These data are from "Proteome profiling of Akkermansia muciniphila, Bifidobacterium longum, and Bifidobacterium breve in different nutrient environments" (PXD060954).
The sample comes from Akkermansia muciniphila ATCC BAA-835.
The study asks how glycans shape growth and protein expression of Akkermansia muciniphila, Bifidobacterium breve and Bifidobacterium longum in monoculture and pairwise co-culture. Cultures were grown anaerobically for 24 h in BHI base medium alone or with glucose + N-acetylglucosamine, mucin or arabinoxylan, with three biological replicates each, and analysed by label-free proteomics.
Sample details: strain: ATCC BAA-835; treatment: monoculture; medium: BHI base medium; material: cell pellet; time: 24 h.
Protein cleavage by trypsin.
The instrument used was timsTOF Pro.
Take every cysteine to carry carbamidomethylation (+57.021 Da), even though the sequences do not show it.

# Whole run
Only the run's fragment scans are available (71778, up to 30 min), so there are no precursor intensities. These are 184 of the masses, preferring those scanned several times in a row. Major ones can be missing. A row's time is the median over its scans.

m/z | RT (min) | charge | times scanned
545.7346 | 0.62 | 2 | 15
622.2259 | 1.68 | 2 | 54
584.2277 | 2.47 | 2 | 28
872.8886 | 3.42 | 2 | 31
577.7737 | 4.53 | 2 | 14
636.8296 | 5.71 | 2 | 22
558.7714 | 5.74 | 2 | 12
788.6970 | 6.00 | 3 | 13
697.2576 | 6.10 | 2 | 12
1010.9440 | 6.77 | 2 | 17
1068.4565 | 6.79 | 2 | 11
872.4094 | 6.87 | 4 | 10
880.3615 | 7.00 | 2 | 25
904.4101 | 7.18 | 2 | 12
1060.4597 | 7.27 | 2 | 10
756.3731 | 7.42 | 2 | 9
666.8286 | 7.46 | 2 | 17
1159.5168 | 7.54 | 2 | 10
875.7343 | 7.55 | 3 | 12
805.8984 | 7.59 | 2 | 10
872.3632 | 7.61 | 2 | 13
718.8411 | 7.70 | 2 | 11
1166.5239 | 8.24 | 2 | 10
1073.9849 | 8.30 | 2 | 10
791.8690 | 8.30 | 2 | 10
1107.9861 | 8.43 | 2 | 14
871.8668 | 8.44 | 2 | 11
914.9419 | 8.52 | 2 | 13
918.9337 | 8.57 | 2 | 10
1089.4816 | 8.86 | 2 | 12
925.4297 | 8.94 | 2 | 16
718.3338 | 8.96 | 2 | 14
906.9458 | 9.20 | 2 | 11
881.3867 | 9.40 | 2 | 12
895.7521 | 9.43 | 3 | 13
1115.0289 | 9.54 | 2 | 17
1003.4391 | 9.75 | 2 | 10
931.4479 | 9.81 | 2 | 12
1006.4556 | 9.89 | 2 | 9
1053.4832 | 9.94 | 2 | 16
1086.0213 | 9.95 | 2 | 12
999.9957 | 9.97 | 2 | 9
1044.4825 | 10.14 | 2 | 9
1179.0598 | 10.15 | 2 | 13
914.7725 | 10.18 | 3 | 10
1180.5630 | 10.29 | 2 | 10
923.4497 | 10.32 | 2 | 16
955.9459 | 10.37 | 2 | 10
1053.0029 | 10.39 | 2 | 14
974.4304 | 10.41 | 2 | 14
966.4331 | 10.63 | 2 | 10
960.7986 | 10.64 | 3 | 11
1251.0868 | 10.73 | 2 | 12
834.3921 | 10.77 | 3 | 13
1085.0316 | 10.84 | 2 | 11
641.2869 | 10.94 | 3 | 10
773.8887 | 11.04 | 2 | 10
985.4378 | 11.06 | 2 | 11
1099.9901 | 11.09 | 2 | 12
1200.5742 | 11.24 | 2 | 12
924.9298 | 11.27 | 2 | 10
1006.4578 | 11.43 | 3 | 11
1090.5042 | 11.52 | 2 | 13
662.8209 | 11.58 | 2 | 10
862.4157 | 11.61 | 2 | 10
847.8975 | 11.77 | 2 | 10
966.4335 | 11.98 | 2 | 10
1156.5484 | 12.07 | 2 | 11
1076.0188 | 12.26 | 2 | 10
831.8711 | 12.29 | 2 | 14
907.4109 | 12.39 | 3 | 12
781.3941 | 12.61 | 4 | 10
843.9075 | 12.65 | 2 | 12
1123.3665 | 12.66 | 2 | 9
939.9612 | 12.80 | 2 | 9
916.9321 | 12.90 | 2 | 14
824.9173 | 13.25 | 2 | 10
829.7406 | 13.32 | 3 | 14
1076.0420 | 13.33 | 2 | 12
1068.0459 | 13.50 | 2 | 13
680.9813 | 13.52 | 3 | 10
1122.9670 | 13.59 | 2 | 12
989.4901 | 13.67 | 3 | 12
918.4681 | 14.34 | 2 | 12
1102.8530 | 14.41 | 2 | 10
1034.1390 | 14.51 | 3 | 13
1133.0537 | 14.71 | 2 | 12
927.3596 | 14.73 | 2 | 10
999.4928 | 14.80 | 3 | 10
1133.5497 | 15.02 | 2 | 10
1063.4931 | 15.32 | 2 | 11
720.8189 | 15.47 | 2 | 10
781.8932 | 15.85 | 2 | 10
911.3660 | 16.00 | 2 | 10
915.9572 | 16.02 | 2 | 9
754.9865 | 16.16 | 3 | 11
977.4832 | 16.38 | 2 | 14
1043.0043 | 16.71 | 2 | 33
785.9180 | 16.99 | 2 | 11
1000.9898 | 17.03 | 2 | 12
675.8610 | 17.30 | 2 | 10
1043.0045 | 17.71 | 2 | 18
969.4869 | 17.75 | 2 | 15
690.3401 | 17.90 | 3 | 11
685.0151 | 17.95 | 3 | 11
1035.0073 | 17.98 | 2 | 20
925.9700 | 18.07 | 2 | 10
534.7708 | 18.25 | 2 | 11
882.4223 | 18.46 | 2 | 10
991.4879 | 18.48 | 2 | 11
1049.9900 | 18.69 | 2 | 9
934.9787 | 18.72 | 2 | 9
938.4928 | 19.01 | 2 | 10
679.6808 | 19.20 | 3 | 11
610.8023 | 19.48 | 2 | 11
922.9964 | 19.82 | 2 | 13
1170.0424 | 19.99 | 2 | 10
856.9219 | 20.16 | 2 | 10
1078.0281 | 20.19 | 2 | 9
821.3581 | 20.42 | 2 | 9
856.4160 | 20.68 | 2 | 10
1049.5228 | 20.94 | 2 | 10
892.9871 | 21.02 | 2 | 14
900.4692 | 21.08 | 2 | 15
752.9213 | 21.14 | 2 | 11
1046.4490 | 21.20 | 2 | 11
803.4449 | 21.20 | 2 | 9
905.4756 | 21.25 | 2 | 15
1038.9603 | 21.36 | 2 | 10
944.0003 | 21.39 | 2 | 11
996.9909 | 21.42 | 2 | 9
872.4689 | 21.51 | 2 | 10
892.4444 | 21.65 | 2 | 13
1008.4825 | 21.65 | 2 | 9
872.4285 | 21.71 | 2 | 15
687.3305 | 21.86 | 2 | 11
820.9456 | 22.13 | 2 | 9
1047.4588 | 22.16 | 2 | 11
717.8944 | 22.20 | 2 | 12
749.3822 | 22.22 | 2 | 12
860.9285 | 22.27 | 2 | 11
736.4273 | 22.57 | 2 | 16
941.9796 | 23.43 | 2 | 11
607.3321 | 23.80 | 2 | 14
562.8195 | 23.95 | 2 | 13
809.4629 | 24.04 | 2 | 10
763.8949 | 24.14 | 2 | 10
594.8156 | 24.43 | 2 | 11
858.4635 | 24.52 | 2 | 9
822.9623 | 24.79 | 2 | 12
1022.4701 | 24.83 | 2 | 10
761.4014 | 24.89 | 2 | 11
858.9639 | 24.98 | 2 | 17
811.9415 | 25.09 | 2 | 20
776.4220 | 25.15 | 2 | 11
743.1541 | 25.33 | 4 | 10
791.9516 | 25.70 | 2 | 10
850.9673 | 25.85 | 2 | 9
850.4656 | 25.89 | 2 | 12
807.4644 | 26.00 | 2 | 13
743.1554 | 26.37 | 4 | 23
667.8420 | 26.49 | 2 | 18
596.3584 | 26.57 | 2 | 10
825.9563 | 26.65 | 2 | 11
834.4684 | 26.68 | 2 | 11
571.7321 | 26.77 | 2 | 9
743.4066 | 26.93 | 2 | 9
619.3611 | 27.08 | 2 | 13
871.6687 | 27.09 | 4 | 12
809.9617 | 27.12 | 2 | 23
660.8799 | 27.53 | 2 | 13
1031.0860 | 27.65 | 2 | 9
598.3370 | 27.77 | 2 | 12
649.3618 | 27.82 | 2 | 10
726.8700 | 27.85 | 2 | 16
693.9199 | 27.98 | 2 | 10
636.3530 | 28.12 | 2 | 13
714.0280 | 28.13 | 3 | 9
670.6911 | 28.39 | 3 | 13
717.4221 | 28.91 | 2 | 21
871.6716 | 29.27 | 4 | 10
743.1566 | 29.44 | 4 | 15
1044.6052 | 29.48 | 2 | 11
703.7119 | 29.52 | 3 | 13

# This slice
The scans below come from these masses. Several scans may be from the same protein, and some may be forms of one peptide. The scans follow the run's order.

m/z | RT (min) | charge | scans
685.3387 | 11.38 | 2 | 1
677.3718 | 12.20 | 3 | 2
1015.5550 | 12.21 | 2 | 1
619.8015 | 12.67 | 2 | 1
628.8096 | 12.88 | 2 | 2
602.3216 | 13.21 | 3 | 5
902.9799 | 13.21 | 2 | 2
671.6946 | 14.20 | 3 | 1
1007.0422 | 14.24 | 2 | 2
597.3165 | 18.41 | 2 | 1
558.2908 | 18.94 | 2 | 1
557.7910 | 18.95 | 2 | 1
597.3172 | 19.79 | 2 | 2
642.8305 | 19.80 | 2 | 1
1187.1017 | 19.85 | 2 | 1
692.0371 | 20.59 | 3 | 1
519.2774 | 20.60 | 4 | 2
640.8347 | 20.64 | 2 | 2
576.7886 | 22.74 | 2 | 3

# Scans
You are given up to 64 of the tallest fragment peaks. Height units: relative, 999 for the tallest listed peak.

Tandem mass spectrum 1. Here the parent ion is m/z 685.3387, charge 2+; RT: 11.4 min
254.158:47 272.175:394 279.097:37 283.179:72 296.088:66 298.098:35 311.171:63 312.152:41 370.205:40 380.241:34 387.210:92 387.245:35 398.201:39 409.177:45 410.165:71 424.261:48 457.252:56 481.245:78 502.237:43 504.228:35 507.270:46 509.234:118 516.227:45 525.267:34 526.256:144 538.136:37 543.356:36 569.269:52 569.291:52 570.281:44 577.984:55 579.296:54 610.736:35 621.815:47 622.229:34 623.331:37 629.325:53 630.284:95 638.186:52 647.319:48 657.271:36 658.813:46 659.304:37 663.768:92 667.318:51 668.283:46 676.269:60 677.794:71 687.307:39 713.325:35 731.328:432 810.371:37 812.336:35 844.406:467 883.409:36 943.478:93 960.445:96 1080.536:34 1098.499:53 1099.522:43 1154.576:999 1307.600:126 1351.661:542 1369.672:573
Peptide: QSPNVLTQDDPR, firm, 99%
Protein: Uncharacterized protein (Amuc_1102, B2UR43)
Explained peaks:
272.18 y2
630.28 y5
731.33 y6
844.41 y7
943.48 y8
1154.58 y10
526.26 b5
1098.50 b10
254.16 y2-H2O
713.33 y6-H2O
569.27 y10-NH3++
409.18 b4-H2O
410.17 b4-NH3
509.23 b5-NH3
1369.67 p
311.17 internal PNV
398.20 internal SPNV

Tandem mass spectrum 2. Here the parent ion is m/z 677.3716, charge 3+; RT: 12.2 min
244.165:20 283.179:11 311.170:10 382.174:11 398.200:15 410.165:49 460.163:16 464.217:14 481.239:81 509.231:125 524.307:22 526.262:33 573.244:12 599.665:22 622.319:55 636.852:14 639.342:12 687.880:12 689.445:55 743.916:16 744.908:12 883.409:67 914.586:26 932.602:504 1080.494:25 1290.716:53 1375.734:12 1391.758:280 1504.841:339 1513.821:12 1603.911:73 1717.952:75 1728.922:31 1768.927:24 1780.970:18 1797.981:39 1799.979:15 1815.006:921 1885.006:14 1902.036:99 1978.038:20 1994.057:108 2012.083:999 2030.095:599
Against scan 1, this peptide measures about 660.43 Da heavier. Shared peaks include that scan's b5. Shifted by that mass: that scan's y2 to 932.60 (y8 here), y5 to 1290.72 (y11 here), y6 to 1391.76 (y12 here), y7 to 1504.84 (y13 here), y8 to 1603.91 (y14 here).
Peptide: QSPNVLTQDDPRPLPKPK, firm, 99%
Protein: Uncharacterized protein (Amuc_1102, B2UR43)
Explained peaks:
244.17 y2
932.60 y8
1290.72 y11
1391.76 y12
1504.84 y13
1603.91 y14
1717.95 y15
1815.01 y16
1902.04 y17
526.26 b5
639.34 b6
636.85 y11-H2O++
743.92 y13-H2O++
1797.98 y16-NH3
1885.01 y17-NH3
410.17 b4-NH3
509.23 b5-NH3
622.32 b6-NH3
1080.49 b10-H2O
1768.93 b16-H2O
2030.10 p
311.17 internal PNV
398.20 internal SPNV
460.16 internal TQDD
689.45 internal PRPLPK

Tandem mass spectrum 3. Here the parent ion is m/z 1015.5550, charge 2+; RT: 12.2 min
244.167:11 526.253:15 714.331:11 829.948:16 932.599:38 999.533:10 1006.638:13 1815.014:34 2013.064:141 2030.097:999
Same neutral mass as scan 2, in a different charge state and at about the same time. Shared peaks include scan 2's b5, y2, y8 and y16.
Peptide: QSPNVLTQDDPRPLPKPK, tentative, 60%
Protein: Uncharacterized protein (Amuc_1102, B2UR43), if the peptide is right
Explained peaks:
244.17 y2
932.60 y8
1815.01 y16
526.25 b5
2030.10 p

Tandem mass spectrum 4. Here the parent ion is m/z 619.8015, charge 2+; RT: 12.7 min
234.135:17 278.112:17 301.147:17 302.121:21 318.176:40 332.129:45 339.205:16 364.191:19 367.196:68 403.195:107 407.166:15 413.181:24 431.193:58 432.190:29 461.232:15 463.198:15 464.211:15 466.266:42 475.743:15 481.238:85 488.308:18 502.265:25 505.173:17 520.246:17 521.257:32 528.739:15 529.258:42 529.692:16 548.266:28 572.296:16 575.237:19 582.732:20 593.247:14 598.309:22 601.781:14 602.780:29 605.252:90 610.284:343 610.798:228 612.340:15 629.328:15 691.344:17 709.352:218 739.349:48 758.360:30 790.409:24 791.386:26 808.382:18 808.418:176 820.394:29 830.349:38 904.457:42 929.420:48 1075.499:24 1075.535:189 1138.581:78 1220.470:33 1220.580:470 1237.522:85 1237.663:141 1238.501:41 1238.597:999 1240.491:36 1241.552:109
Peptide: YQ[Ammonia-loss]GVVVEYNGK, fair, 70%
Protein: Uncharacterized protein (Amuc_1102, B2UR43), if the peptide is right
Explained peaks:
318.18 y3
481.24 y4
610.28 y5
709.35 y6
808.42 y7
1075.54 y10
332.13 b3
431.19 b4
629.33 b6
758.36 b7
301.15 y3-NH3
464.21 y4-NH3
593.25 y5-NH3
691.34 y6-H2O
790.41 y7-H2O
791.39 y7-NH3
413.18 b4-H2O
403.20 a4
610.80 p-H2O++
1238.60 p
367.20 internal Q[Ammonia-loss]GVV

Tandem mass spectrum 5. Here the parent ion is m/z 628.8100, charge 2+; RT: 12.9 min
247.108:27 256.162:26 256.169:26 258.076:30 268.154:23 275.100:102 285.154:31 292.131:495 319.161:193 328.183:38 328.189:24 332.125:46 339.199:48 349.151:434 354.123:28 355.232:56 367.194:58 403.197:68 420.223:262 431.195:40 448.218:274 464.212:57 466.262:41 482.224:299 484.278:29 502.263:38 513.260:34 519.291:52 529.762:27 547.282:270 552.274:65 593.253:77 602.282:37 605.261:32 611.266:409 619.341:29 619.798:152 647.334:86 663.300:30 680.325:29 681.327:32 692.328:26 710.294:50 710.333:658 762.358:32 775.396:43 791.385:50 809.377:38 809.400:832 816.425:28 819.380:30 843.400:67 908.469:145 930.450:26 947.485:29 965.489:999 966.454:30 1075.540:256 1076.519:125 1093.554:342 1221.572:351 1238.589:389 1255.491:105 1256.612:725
Peptide: YQGVVVEYN[Deamidated]GK, good, 95%
Protein: Uncharacterized protein (Amuc_1102, B2UR43)
Explained peaks:
319.16 y3
482.22 y4
611.27 y5
710.33 y6
809.40 y7
908.47 y8
965.49 y9
1093.55 y10
292.13 b2
349.15 b3
448.22 b4
547.28 b5
775.40 b7
464.21 y4-H2O
593.25 y5-H2O
692.33 y6-H2O
791.39 y7-H2O
947.49 y9-H2O
1075.54 y10-H2O
1076.52 y10-NH3
275.10 b2-NH3
332.13 b3-NH3
431.20 b4-NH3
420.22 a4
519.29 a5
619.80 p-H2O++
1256.61 p
285.15 internal QGV
328.18 internal VVE
355.23 internal GVVV

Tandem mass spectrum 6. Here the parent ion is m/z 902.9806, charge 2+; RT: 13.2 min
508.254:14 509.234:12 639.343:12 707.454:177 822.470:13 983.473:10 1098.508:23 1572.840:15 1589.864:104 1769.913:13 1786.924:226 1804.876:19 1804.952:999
Compared with scan 2, this peptide measures about 225.15 Da lighter. Recurring here: that scan's b6. Moved by the same mass: scan 2's y8 to 707.45 (y6 here), y16 to 1589.86 (y14 here).
Peptide: QSPNVLTQDDPRPLPK, good, 90%
Protein: Uncharacterized protein (Amuc_1102, B2UR43)
Explained peaks:
707.45 y6
822.47 y7
1589.86 y14
639.34 b6
983.47 b9
1098.51 b10
1572.84 y14-NH3
508.25 b5-H2O
509.23 b5-NH3
1804.95 p

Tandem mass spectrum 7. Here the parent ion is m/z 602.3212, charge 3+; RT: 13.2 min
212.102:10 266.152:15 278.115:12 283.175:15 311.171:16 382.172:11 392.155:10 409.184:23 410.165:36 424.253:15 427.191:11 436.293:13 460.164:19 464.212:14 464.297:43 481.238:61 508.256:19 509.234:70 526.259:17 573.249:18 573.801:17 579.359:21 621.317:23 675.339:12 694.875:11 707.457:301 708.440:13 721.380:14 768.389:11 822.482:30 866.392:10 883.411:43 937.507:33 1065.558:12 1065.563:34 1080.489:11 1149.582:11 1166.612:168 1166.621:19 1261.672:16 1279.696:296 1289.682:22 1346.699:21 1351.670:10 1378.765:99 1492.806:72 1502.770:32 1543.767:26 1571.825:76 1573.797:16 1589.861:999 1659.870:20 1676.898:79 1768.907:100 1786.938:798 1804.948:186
Same neutral mass as scan 6, at another charge and at about the same time. The peaks in common include scan 6's y6, y7 and y14.
Peptide: QSPNVLTQDDPRPLPK, firm, 99%
Protein: Uncharacterized protein (Amuc_1102, B2UR43)
Explained peaks:
707.46 y6
822.48 y7
937.51 y8
1065.56 y9
1166.61 y10
1279.70 y11
1378.77 y12
1492.81 y13
1589.86 y14
1676.90 y15
427.19 b4
526.26 b5
436.29 y4-H2O
1149.58 y10-NH3
1659.87 y15-NH3
409.18 b4-H2O
410.17 b4-NH3
509.23 b5-NH3
1080.49 b10-H2O
1543.77 b14-H2O
1804.95 p
212.10 internal PN
311.17 internal PNV
424.25 internal PNVL
460.16 internal TQDD
464.30 internal PRPL

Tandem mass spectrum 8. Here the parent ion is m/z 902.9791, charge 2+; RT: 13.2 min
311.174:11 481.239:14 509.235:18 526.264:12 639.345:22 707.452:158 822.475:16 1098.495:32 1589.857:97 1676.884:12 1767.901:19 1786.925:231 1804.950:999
The same neutral mass as scan 7, in a different charge state and at about the same time. Recurring here: scan 7's b5, y6, y7, y14 and y15.
Peptide: QSPNVLTQDDPRPLPK, good, 90%
Protein: Uncharacterized protein (Amuc_1102, B2UR43)
Explained peaks:
707.45 y6
822.48 y7
1589.86 y14
1676.88 y15
526.26 b5
639.35 b6
1098.50 b10
509.24 b5-NH3
1804.95 p

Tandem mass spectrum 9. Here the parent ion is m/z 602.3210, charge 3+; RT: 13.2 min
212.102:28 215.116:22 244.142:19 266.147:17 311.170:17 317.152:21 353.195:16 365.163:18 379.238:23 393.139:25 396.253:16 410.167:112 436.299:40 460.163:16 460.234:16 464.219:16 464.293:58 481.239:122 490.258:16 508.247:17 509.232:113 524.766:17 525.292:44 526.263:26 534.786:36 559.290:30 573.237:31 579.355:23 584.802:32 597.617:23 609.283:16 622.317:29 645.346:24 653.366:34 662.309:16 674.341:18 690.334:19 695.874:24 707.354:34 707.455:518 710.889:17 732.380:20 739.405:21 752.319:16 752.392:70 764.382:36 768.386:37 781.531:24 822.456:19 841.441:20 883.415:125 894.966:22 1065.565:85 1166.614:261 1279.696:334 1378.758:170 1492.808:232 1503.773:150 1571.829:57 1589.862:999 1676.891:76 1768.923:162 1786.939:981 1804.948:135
The same precursor as scan 7 and at about the same time. Shared peaks include that scan's y6, y9, y10, y11, y12, y13, y14 and y15.
Peptide: QSPNVLTQDDPRPLPK, firm, 99%
Protein: Uncharacterized protein (Amuc_1102, B2UR43)
Explained peaks:
707.46 y6
1065.57 y9
1166.61 y10
1279.70 y11
1378.76 y12
1492.81 y13
1589.86 y14
1676.89 y15
526.26 b5
410.17 b4-NH3
508.25 b5-H2O
509.23 b5-NH3
622.32 b6-NH3
1804.95 p
212.10 internal PN
311.17 internal PNV
460.16 internal TQDD
464.29 internal PRPL

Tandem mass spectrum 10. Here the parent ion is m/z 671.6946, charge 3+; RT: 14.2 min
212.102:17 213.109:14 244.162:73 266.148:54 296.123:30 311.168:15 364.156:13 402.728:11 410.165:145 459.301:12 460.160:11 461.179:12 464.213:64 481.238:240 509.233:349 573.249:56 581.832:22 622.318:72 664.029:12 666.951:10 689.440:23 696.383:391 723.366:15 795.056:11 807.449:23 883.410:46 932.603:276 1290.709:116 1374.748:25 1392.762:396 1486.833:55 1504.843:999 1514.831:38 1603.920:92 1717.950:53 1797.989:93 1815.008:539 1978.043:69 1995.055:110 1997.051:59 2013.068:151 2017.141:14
Against scan 2, the neutral mass is about 17.03 Da lighter. Recurring here: that scan's y2, y8, y11, y13, y14, y15 and y16. Shifted by that mass: that scan's b5 to 509.23, b6 to 622.32.
Peptide: [Gln->pyro-Glu]-QSPNVLTQDDPRPLPKPK, firm, 99%
Protein: Uncharacterized protein (Amuc_1102, B2UR43)
Explained peaks:
244.16 y2
932.60 y8
581.83 y10++
1290.71 y11
696.38 y12++
1504.84 y13
1603.92 y14
1717.95 y15
1815.01 y16
296.12 b3
410.17 b4
509.23 b5
622.32 b6
723.37 b7
1486.83 y13-H2O
1797.99 y16-NH3
481.24 a5
2013.07 p
212.10 internal PN
311.17 internal PNV
689.44 internal PRPLPK

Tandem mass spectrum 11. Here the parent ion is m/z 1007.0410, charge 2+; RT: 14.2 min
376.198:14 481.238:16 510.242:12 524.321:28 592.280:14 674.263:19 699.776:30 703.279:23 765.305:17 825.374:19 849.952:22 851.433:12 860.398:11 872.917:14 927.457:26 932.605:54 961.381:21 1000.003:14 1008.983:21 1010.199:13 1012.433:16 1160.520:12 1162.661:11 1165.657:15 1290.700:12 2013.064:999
Peptide: [Gln->pyro-Glu]-QSPNVLTQDDPRPLPKPK, tentative, 60%
Protein: Uncharacterized protein (Amuc_1102, B2UR43), if the peptide is right
Explained peaks:
932.61 y8
524.32 y9++
1162.66 y10
851.43 b8
1160.52 b11-H2O

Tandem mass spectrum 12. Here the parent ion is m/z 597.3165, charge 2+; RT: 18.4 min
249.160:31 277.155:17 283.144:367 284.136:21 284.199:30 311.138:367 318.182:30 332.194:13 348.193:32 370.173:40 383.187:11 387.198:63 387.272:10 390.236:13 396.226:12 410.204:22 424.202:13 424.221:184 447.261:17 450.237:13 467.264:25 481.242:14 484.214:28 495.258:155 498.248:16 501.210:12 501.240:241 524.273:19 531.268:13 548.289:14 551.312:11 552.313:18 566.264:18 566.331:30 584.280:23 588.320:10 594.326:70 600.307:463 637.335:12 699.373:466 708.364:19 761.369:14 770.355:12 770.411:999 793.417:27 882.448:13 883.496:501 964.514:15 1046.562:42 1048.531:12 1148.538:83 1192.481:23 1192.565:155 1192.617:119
Peptide: FYIAVVNPDR, firm, 99%
Protein: Uncharacterized protein (Amuc_1102, B2UR43)
Explained peaks:
387.20 y3
501.24 y4
600.31 y5
699.37 y6
770.41 y7
883.50 y8
1046.56 y9
311.14 b2
424.22 b3
495.26 b4
594.33 b5
370.17 y3-NH3
484.21 y4-NH3
283.14 a2
396.23 a3
467.26 a4
566.33 a5
249.16 internal YI-CO
277.16 internal YI
348.19 internal YIA
447.26 internal YIAV

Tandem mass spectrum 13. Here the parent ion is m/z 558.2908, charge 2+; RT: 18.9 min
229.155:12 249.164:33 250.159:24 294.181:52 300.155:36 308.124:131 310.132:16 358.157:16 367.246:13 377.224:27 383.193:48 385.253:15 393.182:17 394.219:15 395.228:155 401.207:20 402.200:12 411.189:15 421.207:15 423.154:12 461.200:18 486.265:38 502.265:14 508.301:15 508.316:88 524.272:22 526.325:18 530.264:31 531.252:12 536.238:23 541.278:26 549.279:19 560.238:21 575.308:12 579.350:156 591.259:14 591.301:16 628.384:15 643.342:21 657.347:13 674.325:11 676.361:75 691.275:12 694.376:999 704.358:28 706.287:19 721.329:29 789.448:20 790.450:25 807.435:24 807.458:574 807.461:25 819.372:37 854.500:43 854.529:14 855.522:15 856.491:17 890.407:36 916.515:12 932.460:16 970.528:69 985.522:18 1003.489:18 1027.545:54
Peptide: SGYIDALTFK via the M+1 peak, firm, 99%
Protein: Uncharacterized protein (Amuc_1102, B2UR43)
Explained peaks:
294.18 y2
395.23 y3
508.32 y4
579.35 y5
694.38 y6
807.46 y7
970.53 y8
1027.55 y9
308.12 b3
421.21 b4
536.24 b5
676.36 y6-H2O
789.45 y7-H2O
549.28 p-NH3++
300.16 internal IDA
790.45 y7-H2O isotope

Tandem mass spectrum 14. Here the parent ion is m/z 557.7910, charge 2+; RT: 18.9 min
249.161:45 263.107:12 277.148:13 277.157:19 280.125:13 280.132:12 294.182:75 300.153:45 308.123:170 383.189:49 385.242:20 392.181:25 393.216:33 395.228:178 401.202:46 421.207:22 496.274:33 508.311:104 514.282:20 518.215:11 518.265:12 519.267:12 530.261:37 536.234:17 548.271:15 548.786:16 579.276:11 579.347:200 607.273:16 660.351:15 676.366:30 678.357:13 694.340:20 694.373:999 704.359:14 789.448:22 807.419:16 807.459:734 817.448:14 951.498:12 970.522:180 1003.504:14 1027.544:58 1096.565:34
Peptide: SGYIDALTFK, firm, 99%
Protein: Uncharacterized protein (Amuc_1102, B2UR43)
Explained peaks:
294.18 y2
395.23 y3
508.31 y4
579.35 y5
694.37 y6
807.46 y7
970.52 y8
1027.54 y9
308.12 b3
421.21 b4
536.23 b5
607.27 b6
277.16 y2-NH3
676.37 y6-H2O
789.45 y7-H2O
280.13 a3
579.28 a6
548.79 p-H2O++
300.15 internal IDA
392.18 internal YID
401.20 internal DALT

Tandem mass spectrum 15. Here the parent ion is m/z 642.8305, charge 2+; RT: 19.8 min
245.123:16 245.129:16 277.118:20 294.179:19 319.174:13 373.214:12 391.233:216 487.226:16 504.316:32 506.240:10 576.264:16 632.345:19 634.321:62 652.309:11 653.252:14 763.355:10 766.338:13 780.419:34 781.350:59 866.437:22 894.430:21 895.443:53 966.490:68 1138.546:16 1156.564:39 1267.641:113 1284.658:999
Peptide: KW[Trp->Kynurenin]ADFEIPFK, good, 90%
Protein: Uncharacterized protein (Amuc_1102, B2UR43)
Explained peaks:
294.18 y2
391.23 y3
504.32 y4
780.42 y6
895.44 y7
966.49 y8
1156.56 y9
319.17 b2
652.31 b5
781.35 b6
894.43 b7
1138.55 b9
487.23 b4-H2O
866.44 a7
634.32 p-NH3++
1284.66 p

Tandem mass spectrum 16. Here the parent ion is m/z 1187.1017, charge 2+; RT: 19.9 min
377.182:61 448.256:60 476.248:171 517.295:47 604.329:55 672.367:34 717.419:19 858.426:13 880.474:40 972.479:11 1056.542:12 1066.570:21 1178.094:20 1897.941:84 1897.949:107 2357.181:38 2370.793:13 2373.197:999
Peptide: YVNVPVGENTYASVYLSPSSVK, good, 90%
Protein: Uncharacterized protein (Amuc_1102, B2UR43)
Explained peaks:
517.30 y5
604.33 y6
717.42 y7
880.47 y8
1066.57 y10
1897.95 y18
377.18 b3
476.25 b4
672.37 b6
858.43 b8
972.48 b9
448.26 a4
1178.09 p-H2O++
2373.20 p

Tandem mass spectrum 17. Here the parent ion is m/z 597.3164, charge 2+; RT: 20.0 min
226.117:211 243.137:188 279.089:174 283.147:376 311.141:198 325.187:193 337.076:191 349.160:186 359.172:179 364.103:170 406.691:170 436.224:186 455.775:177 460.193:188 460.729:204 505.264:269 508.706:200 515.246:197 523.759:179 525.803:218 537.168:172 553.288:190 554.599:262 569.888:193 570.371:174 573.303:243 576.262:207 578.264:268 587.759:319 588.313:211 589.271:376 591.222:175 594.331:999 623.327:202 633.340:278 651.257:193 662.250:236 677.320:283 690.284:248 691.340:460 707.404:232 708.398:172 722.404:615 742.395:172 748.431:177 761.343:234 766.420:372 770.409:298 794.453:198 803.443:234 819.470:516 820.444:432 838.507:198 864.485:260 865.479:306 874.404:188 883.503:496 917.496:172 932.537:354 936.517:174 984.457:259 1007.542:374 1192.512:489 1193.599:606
The same precursor as scan 12, but 2 min later. Recurring here: scan 12's b2, b5, y7 and y8.
Peptide: FYIAVVNPDR, good, 85%
Protein: Uncharacterized protein (Amuc_1102, B2UR43)
Explained peaks:
770.41 y7
883.50 y8
311.14 b2
594.33 b5
865.48 y8-H2O
283.15 a2
588.31 p-H2O++

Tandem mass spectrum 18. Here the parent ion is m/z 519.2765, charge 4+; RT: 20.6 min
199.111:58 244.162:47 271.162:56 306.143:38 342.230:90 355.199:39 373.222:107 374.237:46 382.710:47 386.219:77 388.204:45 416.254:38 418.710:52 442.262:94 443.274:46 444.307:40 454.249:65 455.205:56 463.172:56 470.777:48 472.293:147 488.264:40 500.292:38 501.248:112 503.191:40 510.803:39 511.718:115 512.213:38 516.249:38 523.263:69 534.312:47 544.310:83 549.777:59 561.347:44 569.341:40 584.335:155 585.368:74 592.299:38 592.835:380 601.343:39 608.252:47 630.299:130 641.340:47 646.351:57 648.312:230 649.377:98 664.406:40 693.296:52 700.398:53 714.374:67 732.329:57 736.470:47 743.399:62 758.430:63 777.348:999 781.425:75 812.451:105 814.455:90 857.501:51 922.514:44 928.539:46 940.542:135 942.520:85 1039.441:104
Peptide: KWADFEIPFKVEAAPTPK, good, 90%
Protein: Uncharacterized protein (Amuc_1102, B2UR43)
Explained peaks:
244.16 y2
442.26 y4
584.34 y6
812.45 y8
940.54 y9
470.78 y9++
544.31 y10++
592.84 y11++
649.38 y12++
386.22 b3
501.25 b4
648.31 b5
777.35 b6
630.30 b5-H2O
373.22 internal PFK
472.29 internal PFKV

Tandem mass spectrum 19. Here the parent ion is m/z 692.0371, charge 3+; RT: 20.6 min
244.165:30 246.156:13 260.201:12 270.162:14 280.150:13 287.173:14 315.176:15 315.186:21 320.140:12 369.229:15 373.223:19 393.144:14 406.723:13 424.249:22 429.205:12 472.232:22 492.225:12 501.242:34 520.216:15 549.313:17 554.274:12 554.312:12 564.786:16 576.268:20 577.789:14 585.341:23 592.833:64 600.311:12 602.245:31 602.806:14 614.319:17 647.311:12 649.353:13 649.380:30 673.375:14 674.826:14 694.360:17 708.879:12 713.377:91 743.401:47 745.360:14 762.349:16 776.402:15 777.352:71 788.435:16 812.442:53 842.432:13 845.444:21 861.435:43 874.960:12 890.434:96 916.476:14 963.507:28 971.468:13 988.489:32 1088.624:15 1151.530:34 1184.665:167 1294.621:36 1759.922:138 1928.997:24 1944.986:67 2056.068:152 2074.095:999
Same neutral mass as scan 18, at another charge and at about the same time. The peaks in common include scan 18's b4, b6, y2, y8, y11++ and y12++.
Peptide: KWADFEIPFKVEAAPTPK, good, 90%
Protein: Uncharacterized protein (Amuc_1102, B2UR43)
Explained peaks:
244.17 y2
713.38 y7
812.44 y8
406.72 y8++
1184.67 y11
592.83 y11++
649.38 y12++
1759.92 y16
315.19 b2
501.24 b4
777.35 b6
890.43 b7
424.25 y4-H2O
1929.00 y17-NH3
2074.10 p
373.22 internal PFK
520.22 internal WADF

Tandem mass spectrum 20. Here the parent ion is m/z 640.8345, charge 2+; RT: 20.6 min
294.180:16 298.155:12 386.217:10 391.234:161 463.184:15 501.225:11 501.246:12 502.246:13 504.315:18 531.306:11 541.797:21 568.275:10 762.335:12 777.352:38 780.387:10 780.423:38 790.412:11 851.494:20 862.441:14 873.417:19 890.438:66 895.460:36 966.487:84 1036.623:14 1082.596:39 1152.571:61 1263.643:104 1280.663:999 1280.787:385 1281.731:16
Against scan 15, the neutral mass is about 3.99 Da lighter. The peaks in common include that scan's y2, y3, y4, y6, y7 and y8. Shifted by that mass: scan 15's b6 to 777.35, b7 to 890.44, y9 to 1152.57.
Peptide: KWADFEIPFK, firm, 99%
Protein: Uncharacterized protein (Amuc_1102, B2UR43)
Explained peaks:
294.18 y2
391.23 y3
504.32 y4
780.42 y6
895.46 y7
966.49 y8
1152.57 y9
386.22 b3
501.25 b4
777.35 b6
890.44 b7
568.28 y9-NH3++
298.16 b2-NH3
873.42 b7-NH3
862.44 a7
1280.66 p
463.18 internal ADFE

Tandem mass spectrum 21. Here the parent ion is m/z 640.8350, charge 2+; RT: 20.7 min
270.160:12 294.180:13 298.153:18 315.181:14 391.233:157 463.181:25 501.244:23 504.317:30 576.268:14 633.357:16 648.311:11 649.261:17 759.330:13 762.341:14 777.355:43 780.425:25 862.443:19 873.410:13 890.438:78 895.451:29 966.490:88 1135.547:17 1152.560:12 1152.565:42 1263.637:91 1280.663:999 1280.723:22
Same precursor as scan 20 and at about the same time. Recurring here: scan 20's b7, y2, y3, y4, y6, y7, y8 and y9.
Peptide: KWADFEIPFK, firm, 99%
Protein: Uncharacterized protein (Amuc_1102, B2UR43)
Explained peaks:
294.18 y2
391.23 y3
504.32 y4
633.36 y5
780.43 y6
895.45 y7
966.49 y8
1152.57 y9
315.18 b2
501.24 b4
648.31 b5
777.36 b6
890.44 b7
1135.55 y9-NH3
298.15 b2-NH3
873.41 b7-NH3
862.44 a7
1280.66 p
463.18 internal ADFE

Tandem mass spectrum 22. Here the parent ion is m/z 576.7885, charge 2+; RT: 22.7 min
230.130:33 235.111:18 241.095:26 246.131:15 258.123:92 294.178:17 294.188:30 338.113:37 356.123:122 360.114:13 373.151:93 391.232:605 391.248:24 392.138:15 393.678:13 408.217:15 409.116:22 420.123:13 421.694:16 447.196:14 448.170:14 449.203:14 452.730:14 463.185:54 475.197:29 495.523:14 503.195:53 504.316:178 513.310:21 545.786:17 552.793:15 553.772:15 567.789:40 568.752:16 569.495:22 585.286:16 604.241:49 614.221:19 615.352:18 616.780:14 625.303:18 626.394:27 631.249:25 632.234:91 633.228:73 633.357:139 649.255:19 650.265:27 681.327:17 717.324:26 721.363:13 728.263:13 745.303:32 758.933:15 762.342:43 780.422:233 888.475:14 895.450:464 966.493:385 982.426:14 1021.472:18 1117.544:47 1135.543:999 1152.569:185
Compared with scan 20, the neutral mass is about 128.09 Da lighter. Recurring here: scan 20's y2, y3, y4, y6, y7 and y8. Shifted by that mass: scan 20's b3 to 258.12 (b2 here), b4 to 373.15 (b3 here), b6 to 649.26 (b5 here), b7 to 762.34 (b6 here).
Peptide: WADFEIPFK, firm, 99%
Protein: Uncharacterized protein (Amuc_1102, B2UR43)
Explained peaks:
294.18 y2
391.23 y3
504.32 y4
633.36 y5
780.42 y6
895.45 y7
966.49 y8
258.12 b2
373.15 b3
649.26 b5
762.34 b6
615.35 y5-H2O
631.25 b5-H2O
230.13 a2
567.79 p-H2O++
1152.57 p

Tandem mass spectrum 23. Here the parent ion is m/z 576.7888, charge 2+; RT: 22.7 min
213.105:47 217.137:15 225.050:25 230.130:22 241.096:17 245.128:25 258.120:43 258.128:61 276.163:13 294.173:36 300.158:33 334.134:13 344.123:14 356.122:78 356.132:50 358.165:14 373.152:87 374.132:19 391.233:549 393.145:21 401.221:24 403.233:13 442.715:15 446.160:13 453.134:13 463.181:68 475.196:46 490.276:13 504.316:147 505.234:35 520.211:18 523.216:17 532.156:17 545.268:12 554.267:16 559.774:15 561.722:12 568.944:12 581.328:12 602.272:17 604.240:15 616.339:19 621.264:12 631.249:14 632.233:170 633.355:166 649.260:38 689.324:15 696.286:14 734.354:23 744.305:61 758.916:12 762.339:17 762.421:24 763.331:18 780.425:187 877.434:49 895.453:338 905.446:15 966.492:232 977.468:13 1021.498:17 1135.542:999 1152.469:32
Same precursor as scan 22 and at about the same time. Shared peaks include that scan's b5, b6, y3, y4, y5, y6, y7 and y8.
Peptide: WADFEIPFK, firm, 99%
Protein: Uncharacterized protein (Amuc_1102, B2UR43)
Explained peaks:
391.23 y3
504.32 y4
633.36 y5
780.43 y6
895.45 y7
966.49 y8
258.12 b2
373.15 b3
520.21 b4
649.26 b5
762.34 b6
616.34 y5-NH3
762.42 y6-H2O
877.43 y7-H2O
631.25 b5-H2O
230.13 a2
621.26 a5
245.13 internal PF
463.18 internal ADFE

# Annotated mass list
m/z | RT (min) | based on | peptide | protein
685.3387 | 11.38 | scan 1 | QSPNVLTQDDPR | Uncharacterized protein (B2UR43)
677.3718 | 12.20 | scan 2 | QSPNVLTQDDPRPLPKPK | Uncharacterized protein (B2UR43)
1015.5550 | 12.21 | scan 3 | QSPNVLTQDDPRPLPKPK (uncertain) | Uncharacterized protein (B2UR43), if the peptide is right
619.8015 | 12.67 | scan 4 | YQ[Ammonia-loss]GVVVEYNGK (uncertain) | Uncharacterized protein (B2UR43), if the peptide is right
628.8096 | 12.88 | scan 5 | YQGVVVEYN[Deamidated]GK | Uncharacterized protein (B2UR43)
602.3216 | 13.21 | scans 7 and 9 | QSPNVLTQDDPRPLPK | Uncharacterized protein (B2UR43)
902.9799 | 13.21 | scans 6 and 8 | QSPNVLTQDDPRPLPK | Uncharacterized protein (B2UR43)
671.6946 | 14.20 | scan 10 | [Gln->pyro-Glu]-QSPNVLTQDDPRPLPKPK | Uncharacterized protein (B2UR43)
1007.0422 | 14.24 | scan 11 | [Gln->pyro-Glu]-QSPNVLTQDDPRPLPKPK (uncertain) | Uncharacterized protein (B2UR43), if the peptide is right
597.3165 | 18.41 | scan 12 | FYIAVVNPDR | Uncharacterized protein (B2UR43)
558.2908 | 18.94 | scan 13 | SGYIDALTFK via the M+1 peak | Uncharacterized protein (B2UR43)
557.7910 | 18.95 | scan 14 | SGYIDALTFK | Uncharacterized protein (B2UR43)
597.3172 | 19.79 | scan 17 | FYIAVVNPDR | Uncharacterized protein (B2UR43)
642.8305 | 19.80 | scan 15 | KW[Trp->Kynurenin]ADFEIPFK | Uncharacterized protein (B2UR43)
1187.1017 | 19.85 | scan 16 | YVNVPVGENTYASVYLSPSSVK | Uncharacterized protein (B2UR43)
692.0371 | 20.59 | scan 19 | KWADFEIPFKVEAAPTPK | Uncharacterized protein (B2UR43)
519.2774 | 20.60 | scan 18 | KWADFEIPFKVEAAPTPK | Uncharacterized protein (B2UR43)
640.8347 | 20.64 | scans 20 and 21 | KWADFEIPFK | Uncharacterized protein (B2UR43)
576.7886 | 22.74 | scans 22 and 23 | WADFEIPFK | Uncharacterized protein (B2UR43)

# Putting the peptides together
- Scans 1, 2, 5, 6, 7, 8, 9, 10, 12, 13, 14, 15, 16, 17, 18, 19, 20, 21, 22 and 23: 10 peptides of Uncharacterized protein (Amuc_1102, B2UR43). These scans cover residues 46-101, 114-135 and 150-160 of its 238 residues. Scans 3, 4 and 11 may belong here too.